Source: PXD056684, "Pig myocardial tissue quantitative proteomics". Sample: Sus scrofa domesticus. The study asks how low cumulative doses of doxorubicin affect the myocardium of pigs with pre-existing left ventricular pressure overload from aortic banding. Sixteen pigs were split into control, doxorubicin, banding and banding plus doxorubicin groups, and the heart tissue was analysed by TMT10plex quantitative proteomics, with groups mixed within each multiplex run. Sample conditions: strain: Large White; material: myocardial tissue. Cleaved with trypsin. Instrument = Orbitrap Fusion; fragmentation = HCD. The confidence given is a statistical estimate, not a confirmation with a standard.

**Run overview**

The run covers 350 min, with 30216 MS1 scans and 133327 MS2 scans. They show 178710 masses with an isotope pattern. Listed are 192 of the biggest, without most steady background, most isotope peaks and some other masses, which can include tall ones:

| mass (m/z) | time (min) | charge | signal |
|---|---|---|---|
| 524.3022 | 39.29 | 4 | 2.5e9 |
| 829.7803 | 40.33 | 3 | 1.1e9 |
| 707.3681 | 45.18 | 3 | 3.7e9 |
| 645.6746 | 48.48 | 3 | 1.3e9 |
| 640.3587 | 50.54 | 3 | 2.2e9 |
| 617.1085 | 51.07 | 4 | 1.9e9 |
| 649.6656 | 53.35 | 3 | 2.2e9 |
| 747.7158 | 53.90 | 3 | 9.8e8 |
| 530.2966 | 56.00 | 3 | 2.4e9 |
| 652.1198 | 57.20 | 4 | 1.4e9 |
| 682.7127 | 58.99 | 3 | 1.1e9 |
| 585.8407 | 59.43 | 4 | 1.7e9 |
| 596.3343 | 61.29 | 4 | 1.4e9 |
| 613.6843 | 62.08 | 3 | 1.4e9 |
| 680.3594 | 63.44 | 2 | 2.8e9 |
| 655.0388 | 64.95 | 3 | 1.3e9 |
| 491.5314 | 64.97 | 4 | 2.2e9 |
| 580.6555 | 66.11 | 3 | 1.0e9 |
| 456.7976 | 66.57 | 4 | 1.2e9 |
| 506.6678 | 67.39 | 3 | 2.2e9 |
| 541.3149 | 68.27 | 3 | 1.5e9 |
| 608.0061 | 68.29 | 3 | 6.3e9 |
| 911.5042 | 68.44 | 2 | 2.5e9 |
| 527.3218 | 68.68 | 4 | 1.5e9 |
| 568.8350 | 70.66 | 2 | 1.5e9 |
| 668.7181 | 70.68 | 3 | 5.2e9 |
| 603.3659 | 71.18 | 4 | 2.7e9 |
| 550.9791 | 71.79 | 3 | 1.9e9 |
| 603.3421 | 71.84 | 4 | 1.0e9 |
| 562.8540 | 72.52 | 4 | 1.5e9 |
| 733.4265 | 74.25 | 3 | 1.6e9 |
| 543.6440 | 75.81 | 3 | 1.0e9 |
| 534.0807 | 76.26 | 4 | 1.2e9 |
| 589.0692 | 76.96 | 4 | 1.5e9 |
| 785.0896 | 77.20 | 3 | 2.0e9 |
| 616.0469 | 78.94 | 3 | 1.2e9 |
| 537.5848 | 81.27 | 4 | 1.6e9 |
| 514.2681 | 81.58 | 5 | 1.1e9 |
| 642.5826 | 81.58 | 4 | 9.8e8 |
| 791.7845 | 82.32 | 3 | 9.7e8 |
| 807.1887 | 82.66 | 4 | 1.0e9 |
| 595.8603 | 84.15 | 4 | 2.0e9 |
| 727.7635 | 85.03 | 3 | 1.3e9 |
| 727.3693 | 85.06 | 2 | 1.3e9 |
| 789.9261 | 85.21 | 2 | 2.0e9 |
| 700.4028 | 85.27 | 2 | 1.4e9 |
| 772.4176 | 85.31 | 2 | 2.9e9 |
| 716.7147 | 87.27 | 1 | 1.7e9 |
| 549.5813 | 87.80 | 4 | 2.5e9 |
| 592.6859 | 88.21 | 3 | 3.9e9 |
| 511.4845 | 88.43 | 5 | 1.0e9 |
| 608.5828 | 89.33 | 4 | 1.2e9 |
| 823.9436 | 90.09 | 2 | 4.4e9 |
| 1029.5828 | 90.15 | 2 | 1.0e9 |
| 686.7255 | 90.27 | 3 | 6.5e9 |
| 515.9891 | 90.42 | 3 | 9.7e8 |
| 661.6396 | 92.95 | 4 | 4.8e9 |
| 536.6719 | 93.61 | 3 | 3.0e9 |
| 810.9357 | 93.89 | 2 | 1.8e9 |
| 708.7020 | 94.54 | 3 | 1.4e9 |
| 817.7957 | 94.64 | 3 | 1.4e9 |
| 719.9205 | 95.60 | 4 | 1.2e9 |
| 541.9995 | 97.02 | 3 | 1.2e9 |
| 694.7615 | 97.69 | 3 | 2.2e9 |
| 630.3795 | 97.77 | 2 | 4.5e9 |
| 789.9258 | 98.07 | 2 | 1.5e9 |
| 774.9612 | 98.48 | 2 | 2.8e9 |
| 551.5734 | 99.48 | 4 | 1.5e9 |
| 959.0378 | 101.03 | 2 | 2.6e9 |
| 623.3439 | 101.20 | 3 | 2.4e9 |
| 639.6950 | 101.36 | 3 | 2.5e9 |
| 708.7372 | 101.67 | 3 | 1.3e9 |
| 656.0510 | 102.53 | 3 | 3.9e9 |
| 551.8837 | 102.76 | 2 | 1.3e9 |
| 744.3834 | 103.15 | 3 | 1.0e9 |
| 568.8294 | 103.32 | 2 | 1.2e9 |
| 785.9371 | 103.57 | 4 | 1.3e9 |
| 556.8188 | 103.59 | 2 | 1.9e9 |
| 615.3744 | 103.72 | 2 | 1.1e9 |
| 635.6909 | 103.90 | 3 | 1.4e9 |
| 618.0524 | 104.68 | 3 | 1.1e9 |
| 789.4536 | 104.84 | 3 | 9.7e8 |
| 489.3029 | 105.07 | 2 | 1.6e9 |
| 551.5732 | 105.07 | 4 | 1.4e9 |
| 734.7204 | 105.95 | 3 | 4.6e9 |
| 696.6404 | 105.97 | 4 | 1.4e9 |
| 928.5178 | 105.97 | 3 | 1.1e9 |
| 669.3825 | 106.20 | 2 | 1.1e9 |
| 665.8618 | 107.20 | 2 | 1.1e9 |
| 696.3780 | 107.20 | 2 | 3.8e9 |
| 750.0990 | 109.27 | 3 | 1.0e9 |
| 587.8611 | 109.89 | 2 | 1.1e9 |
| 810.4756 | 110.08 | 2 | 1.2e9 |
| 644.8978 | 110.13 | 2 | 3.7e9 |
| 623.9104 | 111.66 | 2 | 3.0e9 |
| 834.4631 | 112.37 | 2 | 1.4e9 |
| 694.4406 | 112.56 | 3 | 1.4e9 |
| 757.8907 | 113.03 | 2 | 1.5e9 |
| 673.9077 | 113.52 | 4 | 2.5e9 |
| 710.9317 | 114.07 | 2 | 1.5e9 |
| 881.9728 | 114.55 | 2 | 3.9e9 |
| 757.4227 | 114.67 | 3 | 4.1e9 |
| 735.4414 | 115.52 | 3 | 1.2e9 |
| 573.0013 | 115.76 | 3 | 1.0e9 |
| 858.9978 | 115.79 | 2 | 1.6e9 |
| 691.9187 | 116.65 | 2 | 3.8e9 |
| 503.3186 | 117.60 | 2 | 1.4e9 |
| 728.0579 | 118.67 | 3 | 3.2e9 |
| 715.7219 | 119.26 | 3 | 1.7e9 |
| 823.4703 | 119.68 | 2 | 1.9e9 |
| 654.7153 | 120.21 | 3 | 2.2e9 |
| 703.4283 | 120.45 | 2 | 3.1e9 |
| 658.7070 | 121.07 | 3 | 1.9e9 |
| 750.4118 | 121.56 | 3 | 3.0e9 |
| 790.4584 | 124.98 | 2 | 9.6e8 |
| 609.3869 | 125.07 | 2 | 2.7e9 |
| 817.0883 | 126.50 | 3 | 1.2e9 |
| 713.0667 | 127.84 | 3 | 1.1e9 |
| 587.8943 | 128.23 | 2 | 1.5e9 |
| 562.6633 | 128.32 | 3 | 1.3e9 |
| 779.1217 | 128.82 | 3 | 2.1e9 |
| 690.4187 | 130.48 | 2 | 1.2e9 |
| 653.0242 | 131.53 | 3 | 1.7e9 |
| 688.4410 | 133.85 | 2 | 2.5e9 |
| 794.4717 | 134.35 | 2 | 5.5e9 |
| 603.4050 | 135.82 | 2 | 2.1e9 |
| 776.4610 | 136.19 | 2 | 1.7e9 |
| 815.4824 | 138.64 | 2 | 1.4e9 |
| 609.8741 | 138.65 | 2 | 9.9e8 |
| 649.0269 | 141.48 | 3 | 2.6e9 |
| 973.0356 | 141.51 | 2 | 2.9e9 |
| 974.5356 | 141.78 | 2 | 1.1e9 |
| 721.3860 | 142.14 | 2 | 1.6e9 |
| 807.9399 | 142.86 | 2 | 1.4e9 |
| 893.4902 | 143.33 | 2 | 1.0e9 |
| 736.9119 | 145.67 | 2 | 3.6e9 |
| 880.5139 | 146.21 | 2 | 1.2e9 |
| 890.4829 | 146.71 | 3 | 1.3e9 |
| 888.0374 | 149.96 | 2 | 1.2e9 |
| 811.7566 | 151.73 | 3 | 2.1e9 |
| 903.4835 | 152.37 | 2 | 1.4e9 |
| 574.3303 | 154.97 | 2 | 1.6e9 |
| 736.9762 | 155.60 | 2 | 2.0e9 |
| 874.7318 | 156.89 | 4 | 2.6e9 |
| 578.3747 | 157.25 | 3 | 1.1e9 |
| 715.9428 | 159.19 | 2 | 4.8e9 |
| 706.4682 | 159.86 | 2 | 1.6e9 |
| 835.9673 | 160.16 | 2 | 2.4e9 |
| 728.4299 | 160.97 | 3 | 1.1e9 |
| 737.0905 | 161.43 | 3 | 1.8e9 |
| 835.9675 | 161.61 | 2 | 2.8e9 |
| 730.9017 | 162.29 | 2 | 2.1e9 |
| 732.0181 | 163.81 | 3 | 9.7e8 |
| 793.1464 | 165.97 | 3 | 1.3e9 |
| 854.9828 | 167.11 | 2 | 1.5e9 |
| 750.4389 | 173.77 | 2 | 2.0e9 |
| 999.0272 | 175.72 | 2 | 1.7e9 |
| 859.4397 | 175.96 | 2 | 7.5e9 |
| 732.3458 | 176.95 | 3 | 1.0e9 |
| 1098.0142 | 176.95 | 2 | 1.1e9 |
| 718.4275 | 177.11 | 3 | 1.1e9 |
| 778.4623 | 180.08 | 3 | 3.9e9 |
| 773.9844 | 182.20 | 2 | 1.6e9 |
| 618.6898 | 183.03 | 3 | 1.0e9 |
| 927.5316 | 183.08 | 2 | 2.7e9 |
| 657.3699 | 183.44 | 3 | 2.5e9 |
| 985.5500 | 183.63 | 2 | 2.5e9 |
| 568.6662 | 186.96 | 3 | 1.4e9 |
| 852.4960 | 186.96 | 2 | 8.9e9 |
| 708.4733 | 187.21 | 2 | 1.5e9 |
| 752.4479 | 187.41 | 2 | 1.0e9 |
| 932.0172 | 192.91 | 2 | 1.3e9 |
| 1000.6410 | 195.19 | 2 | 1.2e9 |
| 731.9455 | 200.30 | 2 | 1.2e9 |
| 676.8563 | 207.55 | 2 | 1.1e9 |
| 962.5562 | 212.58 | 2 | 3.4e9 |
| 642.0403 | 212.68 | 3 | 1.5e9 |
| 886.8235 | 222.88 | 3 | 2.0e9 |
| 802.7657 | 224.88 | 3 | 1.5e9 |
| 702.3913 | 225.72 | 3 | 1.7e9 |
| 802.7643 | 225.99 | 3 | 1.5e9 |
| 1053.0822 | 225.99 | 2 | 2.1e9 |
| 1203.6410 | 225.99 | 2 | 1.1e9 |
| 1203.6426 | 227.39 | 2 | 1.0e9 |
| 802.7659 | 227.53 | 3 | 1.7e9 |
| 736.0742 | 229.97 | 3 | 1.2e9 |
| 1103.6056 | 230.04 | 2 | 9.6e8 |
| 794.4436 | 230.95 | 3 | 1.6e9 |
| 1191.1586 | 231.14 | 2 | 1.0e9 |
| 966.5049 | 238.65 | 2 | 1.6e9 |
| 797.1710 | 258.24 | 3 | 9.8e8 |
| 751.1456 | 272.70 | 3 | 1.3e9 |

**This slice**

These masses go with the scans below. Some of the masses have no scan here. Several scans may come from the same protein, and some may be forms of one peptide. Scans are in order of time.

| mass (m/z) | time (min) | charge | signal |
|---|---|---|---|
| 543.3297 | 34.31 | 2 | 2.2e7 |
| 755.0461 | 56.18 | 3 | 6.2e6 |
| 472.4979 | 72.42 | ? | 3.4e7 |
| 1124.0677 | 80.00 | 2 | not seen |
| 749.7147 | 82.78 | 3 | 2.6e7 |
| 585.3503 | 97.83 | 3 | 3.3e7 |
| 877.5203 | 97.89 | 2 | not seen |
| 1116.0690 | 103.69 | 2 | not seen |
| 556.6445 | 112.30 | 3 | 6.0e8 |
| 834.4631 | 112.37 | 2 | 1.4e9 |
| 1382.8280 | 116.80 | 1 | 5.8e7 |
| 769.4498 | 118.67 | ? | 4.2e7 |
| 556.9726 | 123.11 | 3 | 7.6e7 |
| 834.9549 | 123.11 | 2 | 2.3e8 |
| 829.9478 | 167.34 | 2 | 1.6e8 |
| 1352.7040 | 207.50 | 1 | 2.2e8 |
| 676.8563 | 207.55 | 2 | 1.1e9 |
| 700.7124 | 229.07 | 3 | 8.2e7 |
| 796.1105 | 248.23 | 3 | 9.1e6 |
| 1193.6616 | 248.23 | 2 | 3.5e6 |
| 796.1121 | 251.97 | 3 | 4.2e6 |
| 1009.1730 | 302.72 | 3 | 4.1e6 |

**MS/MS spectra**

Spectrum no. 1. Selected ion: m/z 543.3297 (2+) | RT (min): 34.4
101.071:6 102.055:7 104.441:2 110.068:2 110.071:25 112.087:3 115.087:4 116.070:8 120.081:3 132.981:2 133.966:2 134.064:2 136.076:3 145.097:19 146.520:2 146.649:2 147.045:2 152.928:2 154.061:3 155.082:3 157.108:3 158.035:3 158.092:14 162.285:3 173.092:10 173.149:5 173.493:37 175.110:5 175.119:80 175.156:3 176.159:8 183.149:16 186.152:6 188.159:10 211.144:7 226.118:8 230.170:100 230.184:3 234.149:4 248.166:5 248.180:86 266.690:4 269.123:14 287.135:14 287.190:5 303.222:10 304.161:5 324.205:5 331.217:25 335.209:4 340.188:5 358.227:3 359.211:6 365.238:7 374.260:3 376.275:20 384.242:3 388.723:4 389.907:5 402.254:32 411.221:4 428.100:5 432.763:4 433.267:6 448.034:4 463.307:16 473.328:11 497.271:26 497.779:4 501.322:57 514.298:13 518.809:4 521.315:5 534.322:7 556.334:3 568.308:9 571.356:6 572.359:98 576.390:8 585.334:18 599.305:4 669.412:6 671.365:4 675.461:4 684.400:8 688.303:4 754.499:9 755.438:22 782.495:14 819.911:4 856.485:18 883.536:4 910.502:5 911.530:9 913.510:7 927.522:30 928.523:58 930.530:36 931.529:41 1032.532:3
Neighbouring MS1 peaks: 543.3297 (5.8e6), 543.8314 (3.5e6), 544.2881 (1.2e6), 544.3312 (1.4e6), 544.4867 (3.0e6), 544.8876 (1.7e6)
Proposed peptide: (tmt)-TAVAPIER
Est. probability: 99%
Explained peaks: {"y1": 175.12, "y2": 304.16, "y4": 514.30, "y5": 585.33, "y6": 684.40, "y7": 755.44, "b1": 331.22, "b2": 402.25, "b3": 501.32, "b4": 572.36, "b5": 669.41, "b6": 782.50, "b7": 911.53, "y1-18": 157.11, "y1-17": 158.09, "y2-17": 287.14, "y4-17": 497.27, "y5-17": 568.31, "b2-18": 384.24, "a1": 303.22, "a2": 374.26, "a3": 473.33, "a6": 754.50, "precursor-18^2+": 534.32, "int PIE": 340.19, "int APIE": 411.22, "imm(E)": 102.06, "imm(R-17)": 112.09, "whole tag": 230.17}

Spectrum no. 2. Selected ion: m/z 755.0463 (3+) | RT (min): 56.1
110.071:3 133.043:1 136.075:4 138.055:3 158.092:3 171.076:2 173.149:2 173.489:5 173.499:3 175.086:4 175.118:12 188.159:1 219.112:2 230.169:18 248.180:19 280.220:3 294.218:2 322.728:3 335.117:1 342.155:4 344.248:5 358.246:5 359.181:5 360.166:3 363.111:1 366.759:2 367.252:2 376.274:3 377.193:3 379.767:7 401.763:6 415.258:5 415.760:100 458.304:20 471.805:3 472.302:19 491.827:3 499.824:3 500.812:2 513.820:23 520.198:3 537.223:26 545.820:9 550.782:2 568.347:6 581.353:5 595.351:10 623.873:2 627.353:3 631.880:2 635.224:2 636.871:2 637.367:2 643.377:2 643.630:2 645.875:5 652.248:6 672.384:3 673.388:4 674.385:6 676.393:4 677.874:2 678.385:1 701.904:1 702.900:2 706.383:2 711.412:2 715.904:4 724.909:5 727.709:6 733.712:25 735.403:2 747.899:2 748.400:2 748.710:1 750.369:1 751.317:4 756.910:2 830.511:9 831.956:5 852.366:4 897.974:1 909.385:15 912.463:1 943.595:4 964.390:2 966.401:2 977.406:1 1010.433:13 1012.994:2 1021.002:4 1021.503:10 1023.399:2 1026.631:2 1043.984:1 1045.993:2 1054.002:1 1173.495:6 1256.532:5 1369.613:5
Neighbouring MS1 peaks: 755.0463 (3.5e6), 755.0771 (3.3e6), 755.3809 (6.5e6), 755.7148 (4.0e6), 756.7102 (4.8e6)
Proposed peptide: (tmt)-K(tmt)GADIM(ox)YTGTVDC(cam)W(ox)R
Est. probability: 90%
Explained peaks: {"y1": 175.12, "y2": 377.19, "y3": 537.22, "y4": 652.25, "y5": 751.32, "y6": 852.37, "y7": 909.39, "y8": 1010.43, "y9": 1173.50, "b1^2+": 294.22, "b2^2+": 322.73, "b3^2+": 358.25, "b4": 830.51, "b4^2+": 415.76, "b5": 943.60, "b5^2+": 472.30, "b6^2+": 545.82, "b7^2+": 627.35, "b8^2+": 677.87, "b9^2+": 706.38, "b10^2+": 756.91, "y1-17": 158.09, "y2-18": 359.18, "y2-17": 360.17, "y3-17": 520.20, "y4-17": 635.22, "y10-64": 1256.53, "y11-64": 1369.61, "b6-64": 1026.63, "b10-18^2+": 747.90, "b10-17^2+": 748.40, "precursor-64^3+": 733.71, "int C(cam)W(ox)-28": 335.12, "int C(cam)W(ox)": 363.11, "imm(C(cam))": 133.04, "imm(Y)": 136.08, "whole tag": 230.17}

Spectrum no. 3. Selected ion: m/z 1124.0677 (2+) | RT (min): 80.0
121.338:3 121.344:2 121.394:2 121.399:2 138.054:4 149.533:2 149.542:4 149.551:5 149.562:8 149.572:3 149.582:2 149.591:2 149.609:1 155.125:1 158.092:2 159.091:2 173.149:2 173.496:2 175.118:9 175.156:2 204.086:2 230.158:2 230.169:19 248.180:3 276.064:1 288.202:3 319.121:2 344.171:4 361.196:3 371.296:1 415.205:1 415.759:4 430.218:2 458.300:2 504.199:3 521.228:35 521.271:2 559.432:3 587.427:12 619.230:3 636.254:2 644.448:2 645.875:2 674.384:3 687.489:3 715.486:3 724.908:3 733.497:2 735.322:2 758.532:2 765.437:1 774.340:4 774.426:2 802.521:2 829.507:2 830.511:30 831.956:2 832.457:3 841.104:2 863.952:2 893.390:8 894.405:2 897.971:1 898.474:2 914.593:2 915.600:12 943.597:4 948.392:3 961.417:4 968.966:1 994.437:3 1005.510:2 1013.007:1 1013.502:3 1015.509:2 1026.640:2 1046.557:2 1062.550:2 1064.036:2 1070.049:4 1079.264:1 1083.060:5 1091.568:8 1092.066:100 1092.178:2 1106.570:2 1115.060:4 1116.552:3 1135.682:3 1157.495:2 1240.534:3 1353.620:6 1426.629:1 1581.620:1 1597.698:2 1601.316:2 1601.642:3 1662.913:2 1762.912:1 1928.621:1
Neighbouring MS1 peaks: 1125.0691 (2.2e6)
Relative to scan 2, this peptide measures about 16.00 Da lighter. Shared peaks include that scan's b4, b5 and y1. Shifted by that mass: scan 2's y2 to 361.20, y3 to 521.23, y4 to 636.25, y5 to 735.32, y7 to 893.39.
Proposed peptide: (tmt)-K(tmt)GADIM(ox)YTGTVDC(cam)WR
Est. probability: 99%
Explained peaks: {"y1": 175.12, "y2": 361.20, "y3": 521.23, "y4": 636.25, "y5": 735.32, "y7": 893.39, "y8": 994.44, "y9": 1157.50, "b1": 587.43, "b2": 644.45, "b3": 715.49, "b4": 830.51, "b5": 943.60, "b12^2+": 863.95, "y1-17": 158.09, "y2-17": 344.17, "y3-17": 504.20, "y4-17": 619.23, "y10-64": 1240.53, "y11-64": 1353.62, "b12-64": 1662.91, "a1": 559.43, "a3": 687.49, "a4": 802.52, "a5": 915.60, "precursor-64^2+": 1092.07, "precursor-18^2+": 1115.06, "imm(W)": 159.09, "whole tag": 230.17}

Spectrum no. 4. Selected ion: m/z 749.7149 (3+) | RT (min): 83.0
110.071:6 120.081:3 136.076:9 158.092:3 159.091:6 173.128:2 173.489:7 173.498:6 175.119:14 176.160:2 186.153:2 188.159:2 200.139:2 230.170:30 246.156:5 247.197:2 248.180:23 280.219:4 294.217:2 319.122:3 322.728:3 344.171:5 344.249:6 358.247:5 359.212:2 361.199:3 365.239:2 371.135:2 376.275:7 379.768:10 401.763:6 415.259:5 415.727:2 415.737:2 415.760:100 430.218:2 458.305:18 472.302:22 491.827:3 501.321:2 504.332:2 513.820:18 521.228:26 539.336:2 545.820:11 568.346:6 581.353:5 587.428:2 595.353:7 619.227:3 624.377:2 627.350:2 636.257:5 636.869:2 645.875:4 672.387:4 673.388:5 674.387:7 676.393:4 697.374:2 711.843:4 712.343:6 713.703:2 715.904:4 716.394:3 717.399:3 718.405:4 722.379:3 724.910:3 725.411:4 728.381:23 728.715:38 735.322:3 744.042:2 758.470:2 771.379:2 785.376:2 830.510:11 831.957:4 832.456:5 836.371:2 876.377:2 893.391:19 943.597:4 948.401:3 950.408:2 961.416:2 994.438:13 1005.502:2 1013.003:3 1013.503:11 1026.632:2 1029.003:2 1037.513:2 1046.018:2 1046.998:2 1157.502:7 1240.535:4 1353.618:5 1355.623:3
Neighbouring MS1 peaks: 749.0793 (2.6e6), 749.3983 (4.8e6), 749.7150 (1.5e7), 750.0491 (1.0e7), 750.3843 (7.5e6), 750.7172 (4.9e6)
Same neutral mass as scan 3, at another charge, but 3 min later. The peaks in common include that scan's y1, y2, y3, y4, y5, y7, y8 and y9.
Proposed peptide: (tmt)-K(tmt)GADIM(ox)YTGTVDC(cam)WR
Est. probability: 99%
Explained peaks: {"y1": 175.12, "y2": 361.20, "y3": 521.23, "y4": 636.26, "y5": 735.32, "y6": 836.37, "y7": 893.39, "y8": 994.44, "y9": 1157.50, "b1": 587.43, "b1^2+": 294.22, "b2^2+": 322.73, "b3^2+": 358.25, "b4": 830.51, "b4^2+": 415.76, "b5": 943.60, "b5^2+": 472.30, "b6^2+": 545.82, "b7^2+": 627.35, "y1-17": 158.09, "y2-17": 344.17, "y4-17": 619.23, "y10-64": 1240.54, "y11-64": 1353.62, "b6-64": 1026.63, "b9-18^2+": 697.37, "precursor-64^3+": 728.38, "precursor-17^3+": 744.04, "imm(Y)": 136.08, "imm(W)": 159.09, "whole tag": 230.17, "precursor-64^3+ 13C": 728.72}

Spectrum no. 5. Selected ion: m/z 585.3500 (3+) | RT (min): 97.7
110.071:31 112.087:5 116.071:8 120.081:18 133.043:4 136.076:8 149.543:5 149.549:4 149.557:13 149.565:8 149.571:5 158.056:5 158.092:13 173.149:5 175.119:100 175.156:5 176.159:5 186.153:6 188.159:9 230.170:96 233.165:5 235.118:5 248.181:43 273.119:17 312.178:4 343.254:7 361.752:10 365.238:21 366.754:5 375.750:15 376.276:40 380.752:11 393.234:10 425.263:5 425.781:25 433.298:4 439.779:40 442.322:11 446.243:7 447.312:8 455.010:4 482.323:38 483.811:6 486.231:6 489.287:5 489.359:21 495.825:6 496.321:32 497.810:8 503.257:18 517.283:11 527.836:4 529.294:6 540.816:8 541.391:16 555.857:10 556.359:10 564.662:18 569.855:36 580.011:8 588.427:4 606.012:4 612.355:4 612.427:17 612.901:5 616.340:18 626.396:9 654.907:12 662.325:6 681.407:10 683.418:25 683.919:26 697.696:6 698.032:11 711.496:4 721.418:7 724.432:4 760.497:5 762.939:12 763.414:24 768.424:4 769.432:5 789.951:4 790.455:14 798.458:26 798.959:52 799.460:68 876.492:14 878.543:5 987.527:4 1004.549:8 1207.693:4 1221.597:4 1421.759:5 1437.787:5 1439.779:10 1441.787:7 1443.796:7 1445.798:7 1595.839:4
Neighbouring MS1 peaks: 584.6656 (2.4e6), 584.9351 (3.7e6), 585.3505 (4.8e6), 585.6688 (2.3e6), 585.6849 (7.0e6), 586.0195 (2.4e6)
Proposed peptide: (tmt)-YK(tmt)QIFLGGVDR
Est. probability: 99%
Explained peaks: {"y1": 175.12, "y5": 503.26, "y6": 616.34, "y7": 763.41, "y8": 876.49, "y9": 1004.55, "y10^2+": 681.41, "b1": 393.23, "b2^2+": 375.75, "b3": 878.54, "b3^2+": 439.78, "b4^2+": 496.32, "b5^2+": 569.86, "b6^2+": 626.40, "b7^2+": 654.91, "b8^2+": 683.42, "y1-17": 158.09, "y2-17": 273.12, "y5-17": 486.23, "y9-17": 987.53, "b9-17^2+": 724.43, "a1": 365.24, "imm(R-17)": 112.09, "imm(F)": 120.08, "imm(Y)": 136.08, "whole tag": 230.17, "b8^2+ 13C": 683.92}

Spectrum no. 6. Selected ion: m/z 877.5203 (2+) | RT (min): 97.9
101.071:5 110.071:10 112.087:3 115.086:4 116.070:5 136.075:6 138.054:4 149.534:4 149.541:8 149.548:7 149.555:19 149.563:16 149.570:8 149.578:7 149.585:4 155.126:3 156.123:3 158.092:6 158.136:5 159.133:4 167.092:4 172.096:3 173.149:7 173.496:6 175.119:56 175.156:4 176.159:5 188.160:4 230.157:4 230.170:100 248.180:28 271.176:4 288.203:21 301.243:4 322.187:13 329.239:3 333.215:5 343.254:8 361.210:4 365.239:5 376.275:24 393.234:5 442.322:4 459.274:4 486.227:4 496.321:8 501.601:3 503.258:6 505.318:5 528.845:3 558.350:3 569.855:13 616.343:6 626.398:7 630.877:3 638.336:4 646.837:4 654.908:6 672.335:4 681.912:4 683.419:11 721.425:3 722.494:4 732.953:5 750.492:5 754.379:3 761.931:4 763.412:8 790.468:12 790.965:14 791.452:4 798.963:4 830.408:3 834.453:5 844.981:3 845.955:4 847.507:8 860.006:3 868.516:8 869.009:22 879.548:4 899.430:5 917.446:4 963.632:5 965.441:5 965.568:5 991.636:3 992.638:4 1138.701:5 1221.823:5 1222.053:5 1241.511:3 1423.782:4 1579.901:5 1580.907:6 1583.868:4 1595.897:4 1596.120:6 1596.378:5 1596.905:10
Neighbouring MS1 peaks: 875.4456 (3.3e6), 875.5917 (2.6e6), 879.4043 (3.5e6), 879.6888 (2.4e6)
The same neutral mass as scan 5, in a different charge state and at about the same time. Recurring here: scan 5's b5^2+, b6^2+, b7^2+, b8^2+, y1, y5, y6 and y7.
Proposed peptide: (tmt)-YK(tmt)QIFLGGVDR
Est. probability: 99%
Explained peaks: {"y1": 175.12, "y5": 503.26, "y6": 616.34, "y7": 763.41, "b1": 393.23, "b2": 750.49, "b4": 991.64, "b5": 1138.70, "b5^2+": 569.86, "b6^2+": 626.40, "b7^2+": 654.91, "b8^2+": 683.42, "b9^2+": 732.95, "b10^2+": 790.47, "y1-17": 158.09, "y5-17": 486.23, "a1": 365.24, "a2": 722.49, "precursor-18^2+": 868.52, "precursor-17^2+": 869.01, "imm(Q)": 101.07, "imm(R-17)": 112.09, "imm(Y)": 136.08, "whole tag": 230.17, "b10^2+ 13C": 790.97, "b4 13C": 992.64}

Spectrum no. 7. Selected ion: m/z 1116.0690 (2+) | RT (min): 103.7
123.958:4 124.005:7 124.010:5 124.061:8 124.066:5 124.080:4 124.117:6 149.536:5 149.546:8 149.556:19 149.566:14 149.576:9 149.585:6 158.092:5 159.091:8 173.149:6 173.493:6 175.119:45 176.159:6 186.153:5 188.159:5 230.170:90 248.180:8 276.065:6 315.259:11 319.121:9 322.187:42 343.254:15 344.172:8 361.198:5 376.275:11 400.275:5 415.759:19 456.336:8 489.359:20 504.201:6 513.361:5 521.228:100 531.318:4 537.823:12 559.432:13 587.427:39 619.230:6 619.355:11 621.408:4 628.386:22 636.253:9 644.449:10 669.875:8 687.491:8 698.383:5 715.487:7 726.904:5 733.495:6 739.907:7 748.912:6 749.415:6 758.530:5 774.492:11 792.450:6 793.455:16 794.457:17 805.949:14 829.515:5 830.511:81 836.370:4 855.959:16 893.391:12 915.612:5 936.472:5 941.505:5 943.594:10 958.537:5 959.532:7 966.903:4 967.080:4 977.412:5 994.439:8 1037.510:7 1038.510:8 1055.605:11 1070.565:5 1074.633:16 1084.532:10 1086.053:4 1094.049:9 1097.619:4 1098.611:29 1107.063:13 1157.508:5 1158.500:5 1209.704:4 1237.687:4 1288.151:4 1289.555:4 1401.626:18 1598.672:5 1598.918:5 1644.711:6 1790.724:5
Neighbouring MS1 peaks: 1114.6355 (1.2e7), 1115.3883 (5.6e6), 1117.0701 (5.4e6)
Relative to scan 3, this peptide measures about 16.00 Da lighter. Shared peaks include that scan's b5, y1, y2, y3, y4, y7, y8 and y9. Moved by the same mass, divided by the ion's charge: that scan's b12^2+ to 855.96.
Proposed peptide: (tmt)-K(tmt)GADIMYTGTVDC(cam)WR
Est. probability: 99%
Explained peaks: {"y1": 175.12, "y2": 361.20, "y3": 521.23, "y4": 636.25, "y6": 836.37, "y7": 893.39, "y8": 994.44, "y9": 1157.51, "y11": 1401.63, "y14": 1644.71, "b1": 587.43, "b2": 644.45, "b3": 715.49, "b4": 830.51, "b5": 943.59, "b6": 1074.63, "b7^2+": 619.36, "b8^2+": 669.88, "b9^2+": 698.38, "b10^2+": 748.91, "b12^2+": 855.96, "y1-17": 158.09, "y2-17": 344.17, "y3-17": 504.20, "y4-17": 619.23, "y8-17": 977.41, "b10-18^2+": 739.91, "a1": 559.43, "a3": 687.49, "precursor-18^2+": 1107.06, "int DC(cam)": 276.07, "imm(W)": 159.09, "whole tag": 230.17, "b10^2+ 13C": 749.42}

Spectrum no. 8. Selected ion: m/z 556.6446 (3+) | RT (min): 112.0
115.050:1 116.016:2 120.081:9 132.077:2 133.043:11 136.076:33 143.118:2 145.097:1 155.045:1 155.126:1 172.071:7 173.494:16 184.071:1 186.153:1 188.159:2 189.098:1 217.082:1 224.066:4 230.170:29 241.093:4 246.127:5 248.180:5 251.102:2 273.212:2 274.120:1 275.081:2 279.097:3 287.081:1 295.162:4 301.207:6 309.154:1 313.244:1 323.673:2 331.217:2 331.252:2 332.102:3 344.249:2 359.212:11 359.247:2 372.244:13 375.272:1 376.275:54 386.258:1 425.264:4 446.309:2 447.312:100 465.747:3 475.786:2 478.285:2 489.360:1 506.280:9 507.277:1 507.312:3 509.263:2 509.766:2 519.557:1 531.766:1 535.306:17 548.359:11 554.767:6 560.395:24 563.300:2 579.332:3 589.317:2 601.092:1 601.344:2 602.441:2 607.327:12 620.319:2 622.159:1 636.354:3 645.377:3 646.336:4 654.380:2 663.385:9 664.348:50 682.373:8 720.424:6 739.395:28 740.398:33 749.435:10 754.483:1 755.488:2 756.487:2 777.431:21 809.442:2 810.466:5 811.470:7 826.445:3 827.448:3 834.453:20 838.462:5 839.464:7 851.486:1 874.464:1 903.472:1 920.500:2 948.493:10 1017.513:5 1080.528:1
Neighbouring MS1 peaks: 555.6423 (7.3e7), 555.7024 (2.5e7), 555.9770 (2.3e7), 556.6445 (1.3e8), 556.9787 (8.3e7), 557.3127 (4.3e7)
Proposed peptide: (tmt)-EFTGLGNC(cam)LAK(tmt)
Est. probability: 99%
Explained peaks: {"y1": 376.28, "y2": 447.31, "y3": 560.40, "y4": 720.42, "b1": 359.21, "b2": 506.28, "b3": 607.33, "b4": 664.35, "b5": 777.43, "b6": 834.45, "b7": 948.49, "y1-17": 359.25, "y6-17": 874.46, "b3-18": 589.32, "b4-18": 646.34, "a1": 331.22, "a2": 478.29, "a3": 579.33, "a4": 636.35, "a5": 749.44, "a7": 920.50, "int GN": 172.07, "int C(cam)L-28": 246.13, "int C(cam)L": 274.12, "int NC(cam)": 275.08, "int GNC(cam)": 332.10, "imm(F)": 120.08, "imm(C(cam))": 133.04, "whole tag": 230.17}
Apparently also in the isolation window: (tmt)-AAYFGVYDTAK(tmt), charge 3, m/z 555.31; its peaks: b2 372.24, b3 535.31, y3 548.36, y4 663.39, b4 682.37, b5 739.40, y5 826.45, b6 838.46

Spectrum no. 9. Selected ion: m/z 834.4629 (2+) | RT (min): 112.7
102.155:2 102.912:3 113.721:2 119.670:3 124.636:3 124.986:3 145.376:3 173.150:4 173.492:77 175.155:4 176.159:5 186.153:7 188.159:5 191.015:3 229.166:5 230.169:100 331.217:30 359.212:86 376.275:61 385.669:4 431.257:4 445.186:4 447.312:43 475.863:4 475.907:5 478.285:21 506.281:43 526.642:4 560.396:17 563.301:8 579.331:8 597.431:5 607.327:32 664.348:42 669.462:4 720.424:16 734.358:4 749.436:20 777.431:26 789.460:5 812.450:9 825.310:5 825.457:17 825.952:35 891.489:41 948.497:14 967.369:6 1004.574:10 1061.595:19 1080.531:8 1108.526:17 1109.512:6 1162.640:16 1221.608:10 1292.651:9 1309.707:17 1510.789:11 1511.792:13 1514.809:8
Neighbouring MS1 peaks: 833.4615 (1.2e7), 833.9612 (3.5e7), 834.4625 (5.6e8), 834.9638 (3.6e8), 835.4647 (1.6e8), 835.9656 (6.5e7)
The same neutral mass as scan 8, at another charge. Shared peaks include that scan's b3, b4, b5, b7, y1, y2, y3 and y4.
Proposed peptide: (tmt)-EFTGLGNC(cam)LAK(tmt)
Est. probability: 99%
Explained peaks: {"y1": 376.28, "y2": 447.31, "y3": 560.40, "y4": 720.42, "y6": 891.49, "y7": 1004.57, "y8": 1061.60, "y9": 1162.64, "y10": 1309.71, "b1": 359.21, "b2": 506.28, "b3": 607.33, "b4": 664.35, "b5": 777.43, "b7": 948.50, "b8": 1108.53, "b9": 1221.61, "b10": 1292.65, "a1": 331.22, "a2": 478.29, "a3": 579.33, "a5": 749.44, "a8": 1080.53, "precursor-18^2+": 825.46, "precursor-17^2+": 825.95, "int LGNC(cam)": 445.19, "whole tag": 230.17}

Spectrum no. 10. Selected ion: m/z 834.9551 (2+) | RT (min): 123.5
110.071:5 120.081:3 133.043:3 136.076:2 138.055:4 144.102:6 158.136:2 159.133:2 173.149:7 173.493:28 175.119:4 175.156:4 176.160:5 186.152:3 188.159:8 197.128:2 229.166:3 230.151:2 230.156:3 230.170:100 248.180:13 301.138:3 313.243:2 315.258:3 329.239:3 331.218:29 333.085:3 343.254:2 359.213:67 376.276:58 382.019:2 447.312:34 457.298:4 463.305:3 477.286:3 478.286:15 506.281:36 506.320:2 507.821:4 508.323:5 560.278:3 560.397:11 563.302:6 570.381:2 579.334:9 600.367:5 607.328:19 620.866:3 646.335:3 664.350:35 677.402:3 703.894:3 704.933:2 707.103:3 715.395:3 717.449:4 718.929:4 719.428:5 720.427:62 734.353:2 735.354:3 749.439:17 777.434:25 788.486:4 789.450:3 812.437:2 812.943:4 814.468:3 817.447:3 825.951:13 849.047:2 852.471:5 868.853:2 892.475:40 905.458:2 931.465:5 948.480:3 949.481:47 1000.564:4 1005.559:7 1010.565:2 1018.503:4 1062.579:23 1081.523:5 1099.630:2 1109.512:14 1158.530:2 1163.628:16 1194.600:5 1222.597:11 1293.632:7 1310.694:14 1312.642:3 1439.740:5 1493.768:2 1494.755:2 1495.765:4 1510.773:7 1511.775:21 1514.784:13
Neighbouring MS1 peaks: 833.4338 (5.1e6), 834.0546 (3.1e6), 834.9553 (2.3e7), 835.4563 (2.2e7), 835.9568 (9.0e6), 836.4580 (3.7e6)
Relative to scan 8, this peptide measures about 0.98 Da heavier. The peaks in common include that scan's b2, b3, b4, b5, y1, y2, y3 and y4. Shifted by that mass: scan 8's b7 to 949.48.
Proposed peptide: (tmt)-EFTGLGN(deam)C(cam)LAK(tmt)
Est. probability: 99%
Explained peaks: {"y1": 376.28, "y2": 447.31, "y3": 560.40, "y4": 720.43, "y6": 892.48, "y7": 1005.56, "y8": 1062.58, "y9": 1163.63, "y10": 1310.69, "b1": 359.21, "b2": 506.28, "b3": 607.33, "b4": 664.35, "b5": 777.43, "b7": 949.48, "b8": 1109.51, "b9": 1222.60, "b10": 1293.63, "b4-18": 646.34, "b7-18": 931.47, "a1": 331.22, "a2": 478.29, "a3": 579.33, "a5": 749.44, "a8": 1081.52, "a9": 1194.60, "precursor-18^2+": 825.95, "int GN(deam)C(cam)": 333.09, "imm(F)": 120.08, "imm(C(cam))": 133.04, "whole tag": 230.17}

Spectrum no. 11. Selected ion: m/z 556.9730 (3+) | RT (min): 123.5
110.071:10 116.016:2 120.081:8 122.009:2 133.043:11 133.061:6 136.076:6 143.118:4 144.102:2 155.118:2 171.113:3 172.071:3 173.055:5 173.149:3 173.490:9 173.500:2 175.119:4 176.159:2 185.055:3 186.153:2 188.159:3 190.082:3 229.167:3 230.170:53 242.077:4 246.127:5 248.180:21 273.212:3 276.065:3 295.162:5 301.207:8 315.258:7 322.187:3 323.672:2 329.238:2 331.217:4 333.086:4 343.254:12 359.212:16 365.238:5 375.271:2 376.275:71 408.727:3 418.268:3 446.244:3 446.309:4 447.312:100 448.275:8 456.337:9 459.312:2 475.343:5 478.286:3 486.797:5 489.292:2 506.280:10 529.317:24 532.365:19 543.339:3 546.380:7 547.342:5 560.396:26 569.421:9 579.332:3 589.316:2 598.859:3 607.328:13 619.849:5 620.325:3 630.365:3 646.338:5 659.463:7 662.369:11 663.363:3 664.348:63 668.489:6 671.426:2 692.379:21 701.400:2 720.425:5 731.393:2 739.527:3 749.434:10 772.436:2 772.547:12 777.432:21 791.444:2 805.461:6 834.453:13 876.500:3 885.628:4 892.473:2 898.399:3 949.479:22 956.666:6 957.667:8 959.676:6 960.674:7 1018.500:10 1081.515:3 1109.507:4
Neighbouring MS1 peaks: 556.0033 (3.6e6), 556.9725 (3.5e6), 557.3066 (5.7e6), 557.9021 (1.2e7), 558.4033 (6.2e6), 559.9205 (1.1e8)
Same neutral mass as scan 10, at another charge and at about the same time. Recurring here: that scan's b5, b7, b8, y1, y2, y3, y4 and y6.
Proposed peptide: (tmt)-EFTGLGN(deam)C(cam)LAK(tmt)
Est. probability: 99%
Explained peaks: {"y1": 376.28, "y2": 447.31, "y3": 560.40, "y4": 720.43, "y6": 892.47, "b1": 359.21, "b2": 506.28, "b3": 607.33, "b4": 664.35, "b5": 777.43, "b6": 834.45, "b7": 949.48, "b8": 1109.51, "b3-18": 589.32, "b4-18": 646.34, "a1": 331.22, "a2": 478.29, "a3": 579.33, "a5": 749.43, "a8": 1081.52, "int GL-28": 143.12, "int GL": 171.11, "int GN(deam)": 173.06, "int N(deam)C(cam)": 276.07, "int GN(deam)C(cam)": 333.09, "imm(F)": 120.08, "imm(C(cam))": 133.04, "whole tag": 230.17}

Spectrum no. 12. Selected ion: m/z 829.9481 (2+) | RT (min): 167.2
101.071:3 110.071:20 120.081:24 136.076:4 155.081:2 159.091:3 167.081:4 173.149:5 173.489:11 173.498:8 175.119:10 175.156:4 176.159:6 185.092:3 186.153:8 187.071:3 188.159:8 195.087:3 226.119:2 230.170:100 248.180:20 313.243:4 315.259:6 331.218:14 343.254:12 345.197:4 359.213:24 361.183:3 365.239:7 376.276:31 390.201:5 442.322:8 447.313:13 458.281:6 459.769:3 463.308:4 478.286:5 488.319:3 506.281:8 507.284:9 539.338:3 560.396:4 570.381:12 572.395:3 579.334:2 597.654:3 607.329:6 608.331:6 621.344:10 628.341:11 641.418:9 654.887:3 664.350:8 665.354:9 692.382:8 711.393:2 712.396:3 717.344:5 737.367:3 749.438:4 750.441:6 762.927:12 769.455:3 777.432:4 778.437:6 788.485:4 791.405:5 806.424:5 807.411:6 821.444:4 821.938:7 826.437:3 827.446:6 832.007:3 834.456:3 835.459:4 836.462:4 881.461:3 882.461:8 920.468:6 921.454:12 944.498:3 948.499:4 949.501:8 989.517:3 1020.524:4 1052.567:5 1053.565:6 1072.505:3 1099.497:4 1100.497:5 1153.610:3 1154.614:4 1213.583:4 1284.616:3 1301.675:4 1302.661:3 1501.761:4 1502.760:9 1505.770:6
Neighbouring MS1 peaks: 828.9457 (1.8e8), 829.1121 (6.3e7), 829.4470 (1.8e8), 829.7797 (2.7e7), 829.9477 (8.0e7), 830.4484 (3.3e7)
Against scan 9, this peptide measures about 9.03 Da lighter. Recurring here: scan 9's b2, b3, b4, b5, b7, y1, y2 and y3. Shifted by that mass: scan 9's b8 to 1099.50, y4 to 711.39, y6 to 882.46, y8 to 1052.57, y9 to 1153.61.
Proposed peptide: (tmt)-EFTGLGNC(triox)LAK(tmt)
Est. probability: 90%
Explained peaks: {"y1": 376.28, "y2": 447.31, "y3": 560.40, "y4": 711.39, "y6": 882.46, "y8": 1052.57, "y9": 1153.61, "b1": 359.21, "b2": 506.28, "b3": 607.33, "b4": 664.35, "b5": 777.43, "b6": 834.46, "b7": 948.50, "b8": 1099.50, "a1": 331.22, "a2": 478.29, "a3": 579.33, "a5": 749.44, "imm(F)": 120.08, "whole tag": 230.17, "y9 13C": 1154.61}

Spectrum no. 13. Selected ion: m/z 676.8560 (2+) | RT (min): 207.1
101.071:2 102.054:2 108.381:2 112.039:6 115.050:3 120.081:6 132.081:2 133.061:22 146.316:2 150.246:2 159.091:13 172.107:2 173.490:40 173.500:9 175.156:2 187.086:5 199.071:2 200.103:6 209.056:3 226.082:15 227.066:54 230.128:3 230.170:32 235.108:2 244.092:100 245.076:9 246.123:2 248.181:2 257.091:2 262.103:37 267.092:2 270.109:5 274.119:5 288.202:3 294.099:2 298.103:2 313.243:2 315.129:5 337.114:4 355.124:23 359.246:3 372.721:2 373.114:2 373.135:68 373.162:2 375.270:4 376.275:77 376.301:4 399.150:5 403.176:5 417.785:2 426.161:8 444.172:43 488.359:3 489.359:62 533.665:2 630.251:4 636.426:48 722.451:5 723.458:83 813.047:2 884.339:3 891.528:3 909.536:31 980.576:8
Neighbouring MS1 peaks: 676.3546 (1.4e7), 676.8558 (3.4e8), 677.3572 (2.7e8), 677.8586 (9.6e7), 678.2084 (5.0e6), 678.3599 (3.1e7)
Proposed peptide: (ac)-SDQAWSFLK(tmt)
Est. probability: 99%
Explained peaks: {"y1": 376.28, "y2": 489.36, "y3": 636.43, "y4": 723.46, "y5": 909.54, "y6": 980.58, "b2": 245.08, "b3": 373.14, "b4": 444.17, "b5": 630.25, "y1-17": 359.25, "y5-18": 891.53, "b2-18": 227.07, "b3-18": 355.12, "b4-18": 426.16, "a1": 102.05, "int QA-28": 172.11, "int QA": 200.10, "int SF": 235.11, "int DQ": 244.09, "int WS-28": 246.12, "int WS": 274.12, "int DQA": 315.13, "imm(Q)": 101.07, "imm(F)": 120.08, "imm(W)": 159.09, "whole tag": 230.17}

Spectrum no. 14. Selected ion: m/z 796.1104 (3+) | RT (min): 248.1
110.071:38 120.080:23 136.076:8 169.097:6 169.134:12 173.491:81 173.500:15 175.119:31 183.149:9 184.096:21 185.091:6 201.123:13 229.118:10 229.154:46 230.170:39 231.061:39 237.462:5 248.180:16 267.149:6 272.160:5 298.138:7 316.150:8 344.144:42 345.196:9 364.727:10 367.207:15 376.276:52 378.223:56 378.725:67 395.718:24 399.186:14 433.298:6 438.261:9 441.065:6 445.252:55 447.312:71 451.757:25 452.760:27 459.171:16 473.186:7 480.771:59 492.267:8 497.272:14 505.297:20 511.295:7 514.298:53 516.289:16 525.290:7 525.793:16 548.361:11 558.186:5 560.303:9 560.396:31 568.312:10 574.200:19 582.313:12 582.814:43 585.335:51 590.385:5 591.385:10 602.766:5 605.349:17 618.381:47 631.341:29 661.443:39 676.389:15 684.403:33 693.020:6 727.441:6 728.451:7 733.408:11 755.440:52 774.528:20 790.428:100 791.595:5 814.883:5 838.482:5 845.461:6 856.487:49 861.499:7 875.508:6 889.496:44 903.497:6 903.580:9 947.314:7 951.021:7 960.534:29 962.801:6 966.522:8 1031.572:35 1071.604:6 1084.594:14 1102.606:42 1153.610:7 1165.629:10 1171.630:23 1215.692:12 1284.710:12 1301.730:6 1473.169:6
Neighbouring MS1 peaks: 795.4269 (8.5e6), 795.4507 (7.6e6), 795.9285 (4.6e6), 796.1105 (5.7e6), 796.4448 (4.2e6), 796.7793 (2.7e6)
Compared with scan 1, the neutral mass is about 1300.66 Da heavier. The peaks in common include scan 1's y1, y4, y5, y6 and y7.
Proposed peptide: (tmt)-DFLAGGVAAAISK(succ)TAVAPIER
Est. probability: 90%
Explained peaks: {"y1": 175.12, "y4": 514.30, "y5": 585.34, "y6": 684.40, "y7": 755.44, "y7^2+": 378.22, "y8": 856.49, "y9": 1084.59, "y10": 1171.63, "y11": 1284.71, "b1": 345.20, "b2": 492.27, "b3": 605.35, "b4": 676.39, "b5": 733.41, "b6": 790.43, "b7": 889.50, "b8": 960.53, "b9": 1031.57, "b10": 1102.61, "b11": 1215.69, "y4-17": 497.27, "y5-17": 568.31, "y8-18": 838.48, "y10-18": 1153.61, "a7": 861.50, "int AIS": 272.16, "imm(F)": 120.08, "whole tag": 230.17}

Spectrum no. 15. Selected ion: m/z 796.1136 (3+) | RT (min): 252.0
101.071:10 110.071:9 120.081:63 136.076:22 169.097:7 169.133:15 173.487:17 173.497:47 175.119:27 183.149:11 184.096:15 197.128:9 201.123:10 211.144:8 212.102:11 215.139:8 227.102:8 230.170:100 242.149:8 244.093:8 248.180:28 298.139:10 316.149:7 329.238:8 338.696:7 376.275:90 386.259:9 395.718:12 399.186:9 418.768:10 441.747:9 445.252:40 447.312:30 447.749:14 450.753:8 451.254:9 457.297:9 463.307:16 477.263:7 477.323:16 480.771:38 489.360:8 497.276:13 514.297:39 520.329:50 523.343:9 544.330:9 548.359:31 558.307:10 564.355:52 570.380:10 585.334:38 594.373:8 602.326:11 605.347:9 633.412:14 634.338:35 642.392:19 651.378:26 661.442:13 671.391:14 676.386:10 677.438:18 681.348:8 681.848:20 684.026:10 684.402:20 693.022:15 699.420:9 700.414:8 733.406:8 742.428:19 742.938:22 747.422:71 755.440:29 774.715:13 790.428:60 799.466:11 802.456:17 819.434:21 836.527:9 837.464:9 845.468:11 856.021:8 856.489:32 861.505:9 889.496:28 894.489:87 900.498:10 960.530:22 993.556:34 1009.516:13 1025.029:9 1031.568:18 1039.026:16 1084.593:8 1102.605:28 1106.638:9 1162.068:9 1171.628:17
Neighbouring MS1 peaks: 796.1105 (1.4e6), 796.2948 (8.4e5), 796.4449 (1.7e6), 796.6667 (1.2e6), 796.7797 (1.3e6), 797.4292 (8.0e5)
Same precursor as scan 14, but 4 min later. Shared peaks include scan 14's y1, y4, y5, y6, y7, y8, y9 and y10.
Proposed peptide: (tmt)-DFLAGGVAAAISK(succ)TAVAPIER
Est. probability: 90%
Explained peaks: {"y1": 175.12, "y4": 514.30, "y5": 585.33, "y6": 684.40, "y7": 755.44, "y8": 856.49, "y9": 1084.59, "y10": 1171.63, "b3": 605.35, "b4": 676.39, "b5": 733.41, "b6": 790.43, "b7": 889.50, "b8": 960.53, "b9": 1031.57, "b10": 1102.61, "y4-17": 497.28, "a7": 861.51, "int LAG": 242.15, "imm(F)": 120.08, "whole tag": 230.17}

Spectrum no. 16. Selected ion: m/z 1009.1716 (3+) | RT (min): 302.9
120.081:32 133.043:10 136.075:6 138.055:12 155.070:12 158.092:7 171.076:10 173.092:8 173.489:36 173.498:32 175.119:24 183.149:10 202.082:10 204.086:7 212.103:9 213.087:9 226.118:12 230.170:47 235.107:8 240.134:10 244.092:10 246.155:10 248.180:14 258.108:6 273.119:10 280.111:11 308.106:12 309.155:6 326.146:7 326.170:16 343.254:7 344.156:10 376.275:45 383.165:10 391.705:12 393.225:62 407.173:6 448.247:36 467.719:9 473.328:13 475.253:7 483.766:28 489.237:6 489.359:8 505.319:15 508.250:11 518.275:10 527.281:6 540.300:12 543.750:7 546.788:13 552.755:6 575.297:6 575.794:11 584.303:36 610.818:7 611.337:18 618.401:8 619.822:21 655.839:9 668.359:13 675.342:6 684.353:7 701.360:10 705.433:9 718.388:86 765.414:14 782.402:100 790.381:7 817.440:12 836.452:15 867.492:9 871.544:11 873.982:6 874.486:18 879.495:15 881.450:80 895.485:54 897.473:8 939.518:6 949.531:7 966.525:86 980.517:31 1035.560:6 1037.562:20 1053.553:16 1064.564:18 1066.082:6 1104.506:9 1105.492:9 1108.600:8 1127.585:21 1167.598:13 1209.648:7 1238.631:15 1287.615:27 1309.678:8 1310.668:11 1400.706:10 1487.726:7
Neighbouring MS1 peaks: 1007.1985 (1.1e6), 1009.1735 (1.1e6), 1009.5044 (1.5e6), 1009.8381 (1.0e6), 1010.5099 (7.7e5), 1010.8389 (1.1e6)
Proposed peptide: (tmt)-YFAGNLASGGAAGATSLC(cam)FVYPLDFAR
Est. probability: 99%
Explained peaks: {"y1": 175.12, "y2": 246.16, "y3": 393.23, "y4": 508.25, "y6": 718.39, "y7": 881.45, "y8": 980.52, "y9": 1127.59, "y10": 1287.62, "y11": 1400.71, "y12": 1487.73, "b2": 540.30, "b3": 611.34, "b4": 668.36, "b5": 782.40, "b6": 895.49, "b7": 966.53, "b8": 1053.55, "b10": 1167.60, "b11": 1238.63, "b12": 1309.68, "y1-17": 158.09, "y6-17": 701.36, "a6": 867.49, "int AT": 173.09, "int SGG": 202.08, "int ASGG": 273.12, "int C(cam)F-28": 280.11, "int C(cam)F": 308.11, "int PLD": 326.17, "int C(cam)FV": 407.17, "imm(F)": 120.08, "imm(C(cam))": 133.04, "imm(Y)": 136.08, "whole tag": 230.17}

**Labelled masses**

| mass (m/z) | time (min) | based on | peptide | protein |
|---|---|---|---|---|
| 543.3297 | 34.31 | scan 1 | (tmt)-TAVAPIER | SLC25A4 |
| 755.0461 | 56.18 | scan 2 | (tmt)-K(tmt)GADIM(ox)YTGTVDC(cam)W(ox)R | SLC25A4 |
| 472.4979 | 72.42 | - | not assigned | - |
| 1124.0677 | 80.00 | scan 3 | (tmt)-K(tmt)GADIM(ox)YTGTVDC(cam)WR | SLC25A4 |
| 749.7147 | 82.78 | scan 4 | (tmt)-K(tmt)GADIM(ox)YTGTVDC(cam)WR | SLC25A4 |
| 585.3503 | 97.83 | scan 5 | (tmt)-YK(tmt)QIFLGGVDR | SLC25A4 |
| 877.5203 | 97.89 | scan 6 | (tmt)-YK(tmt)QIFLGGVDR | SLC25A4 |
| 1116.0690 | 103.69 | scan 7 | (tmt)-K(tmt)GADIMYTGTVDC(cam)WR | SLC25A4 |
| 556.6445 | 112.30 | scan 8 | (tmt)-EFTGLGNC(cam)LAK(tmt) | SLC25A4 |
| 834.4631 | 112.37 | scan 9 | (tmt)-EFTGLGNC(cam)LAK(tmt) | SLC25A4 |
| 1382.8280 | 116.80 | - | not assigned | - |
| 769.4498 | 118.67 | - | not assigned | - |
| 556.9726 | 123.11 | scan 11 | (tmt)-EFTGLGN(deam)C(cam)LAK(tmt) | SLC25A4 |
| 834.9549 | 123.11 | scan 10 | (tmt)-EFTGLGN(deam)C(cam)LAK(tmt) | SLC25A4 |
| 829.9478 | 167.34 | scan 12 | (tmt)-EFTGLGNC(triox)LAK(tmt) | SLC25A4 |
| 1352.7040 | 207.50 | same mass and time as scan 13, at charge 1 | (ac)-SDQAWSFLK(tmt) | SLC25A4 |
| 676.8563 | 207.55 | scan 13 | (ac)-SDQAWSFLK(tmt) | SLC25A4 |
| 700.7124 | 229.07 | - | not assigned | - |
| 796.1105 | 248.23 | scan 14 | (tmt)-DFLAGGVAAAISK(succ)TAVAPIER | SLC25A4 |
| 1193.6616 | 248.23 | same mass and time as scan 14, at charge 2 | (tmt)-DFLAGGVAAAISK(succ)TAVAPIER | SLC25A4 |
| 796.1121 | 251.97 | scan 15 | (tmt)-DFLAGGVAAAISK(succ)TAVAPIER | SLC25A4 |
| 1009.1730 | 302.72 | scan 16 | (tmt)-YFAGNLASGGAAGATSLC(cam)FVYPLDFAR | SLC25A4 |

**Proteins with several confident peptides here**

- Scans 1, 2, 3, 4, 5, 6, 7, 8, 9, 10, 11, 12, 13, 14, 15 and 16: 7 peptides of ADP/ATP translocase (SLC25A4, A0A4X1VRN7). These scans cover residues 2-31, 95-105, 112-138, 153-163 and 245-259 of its 298 residues.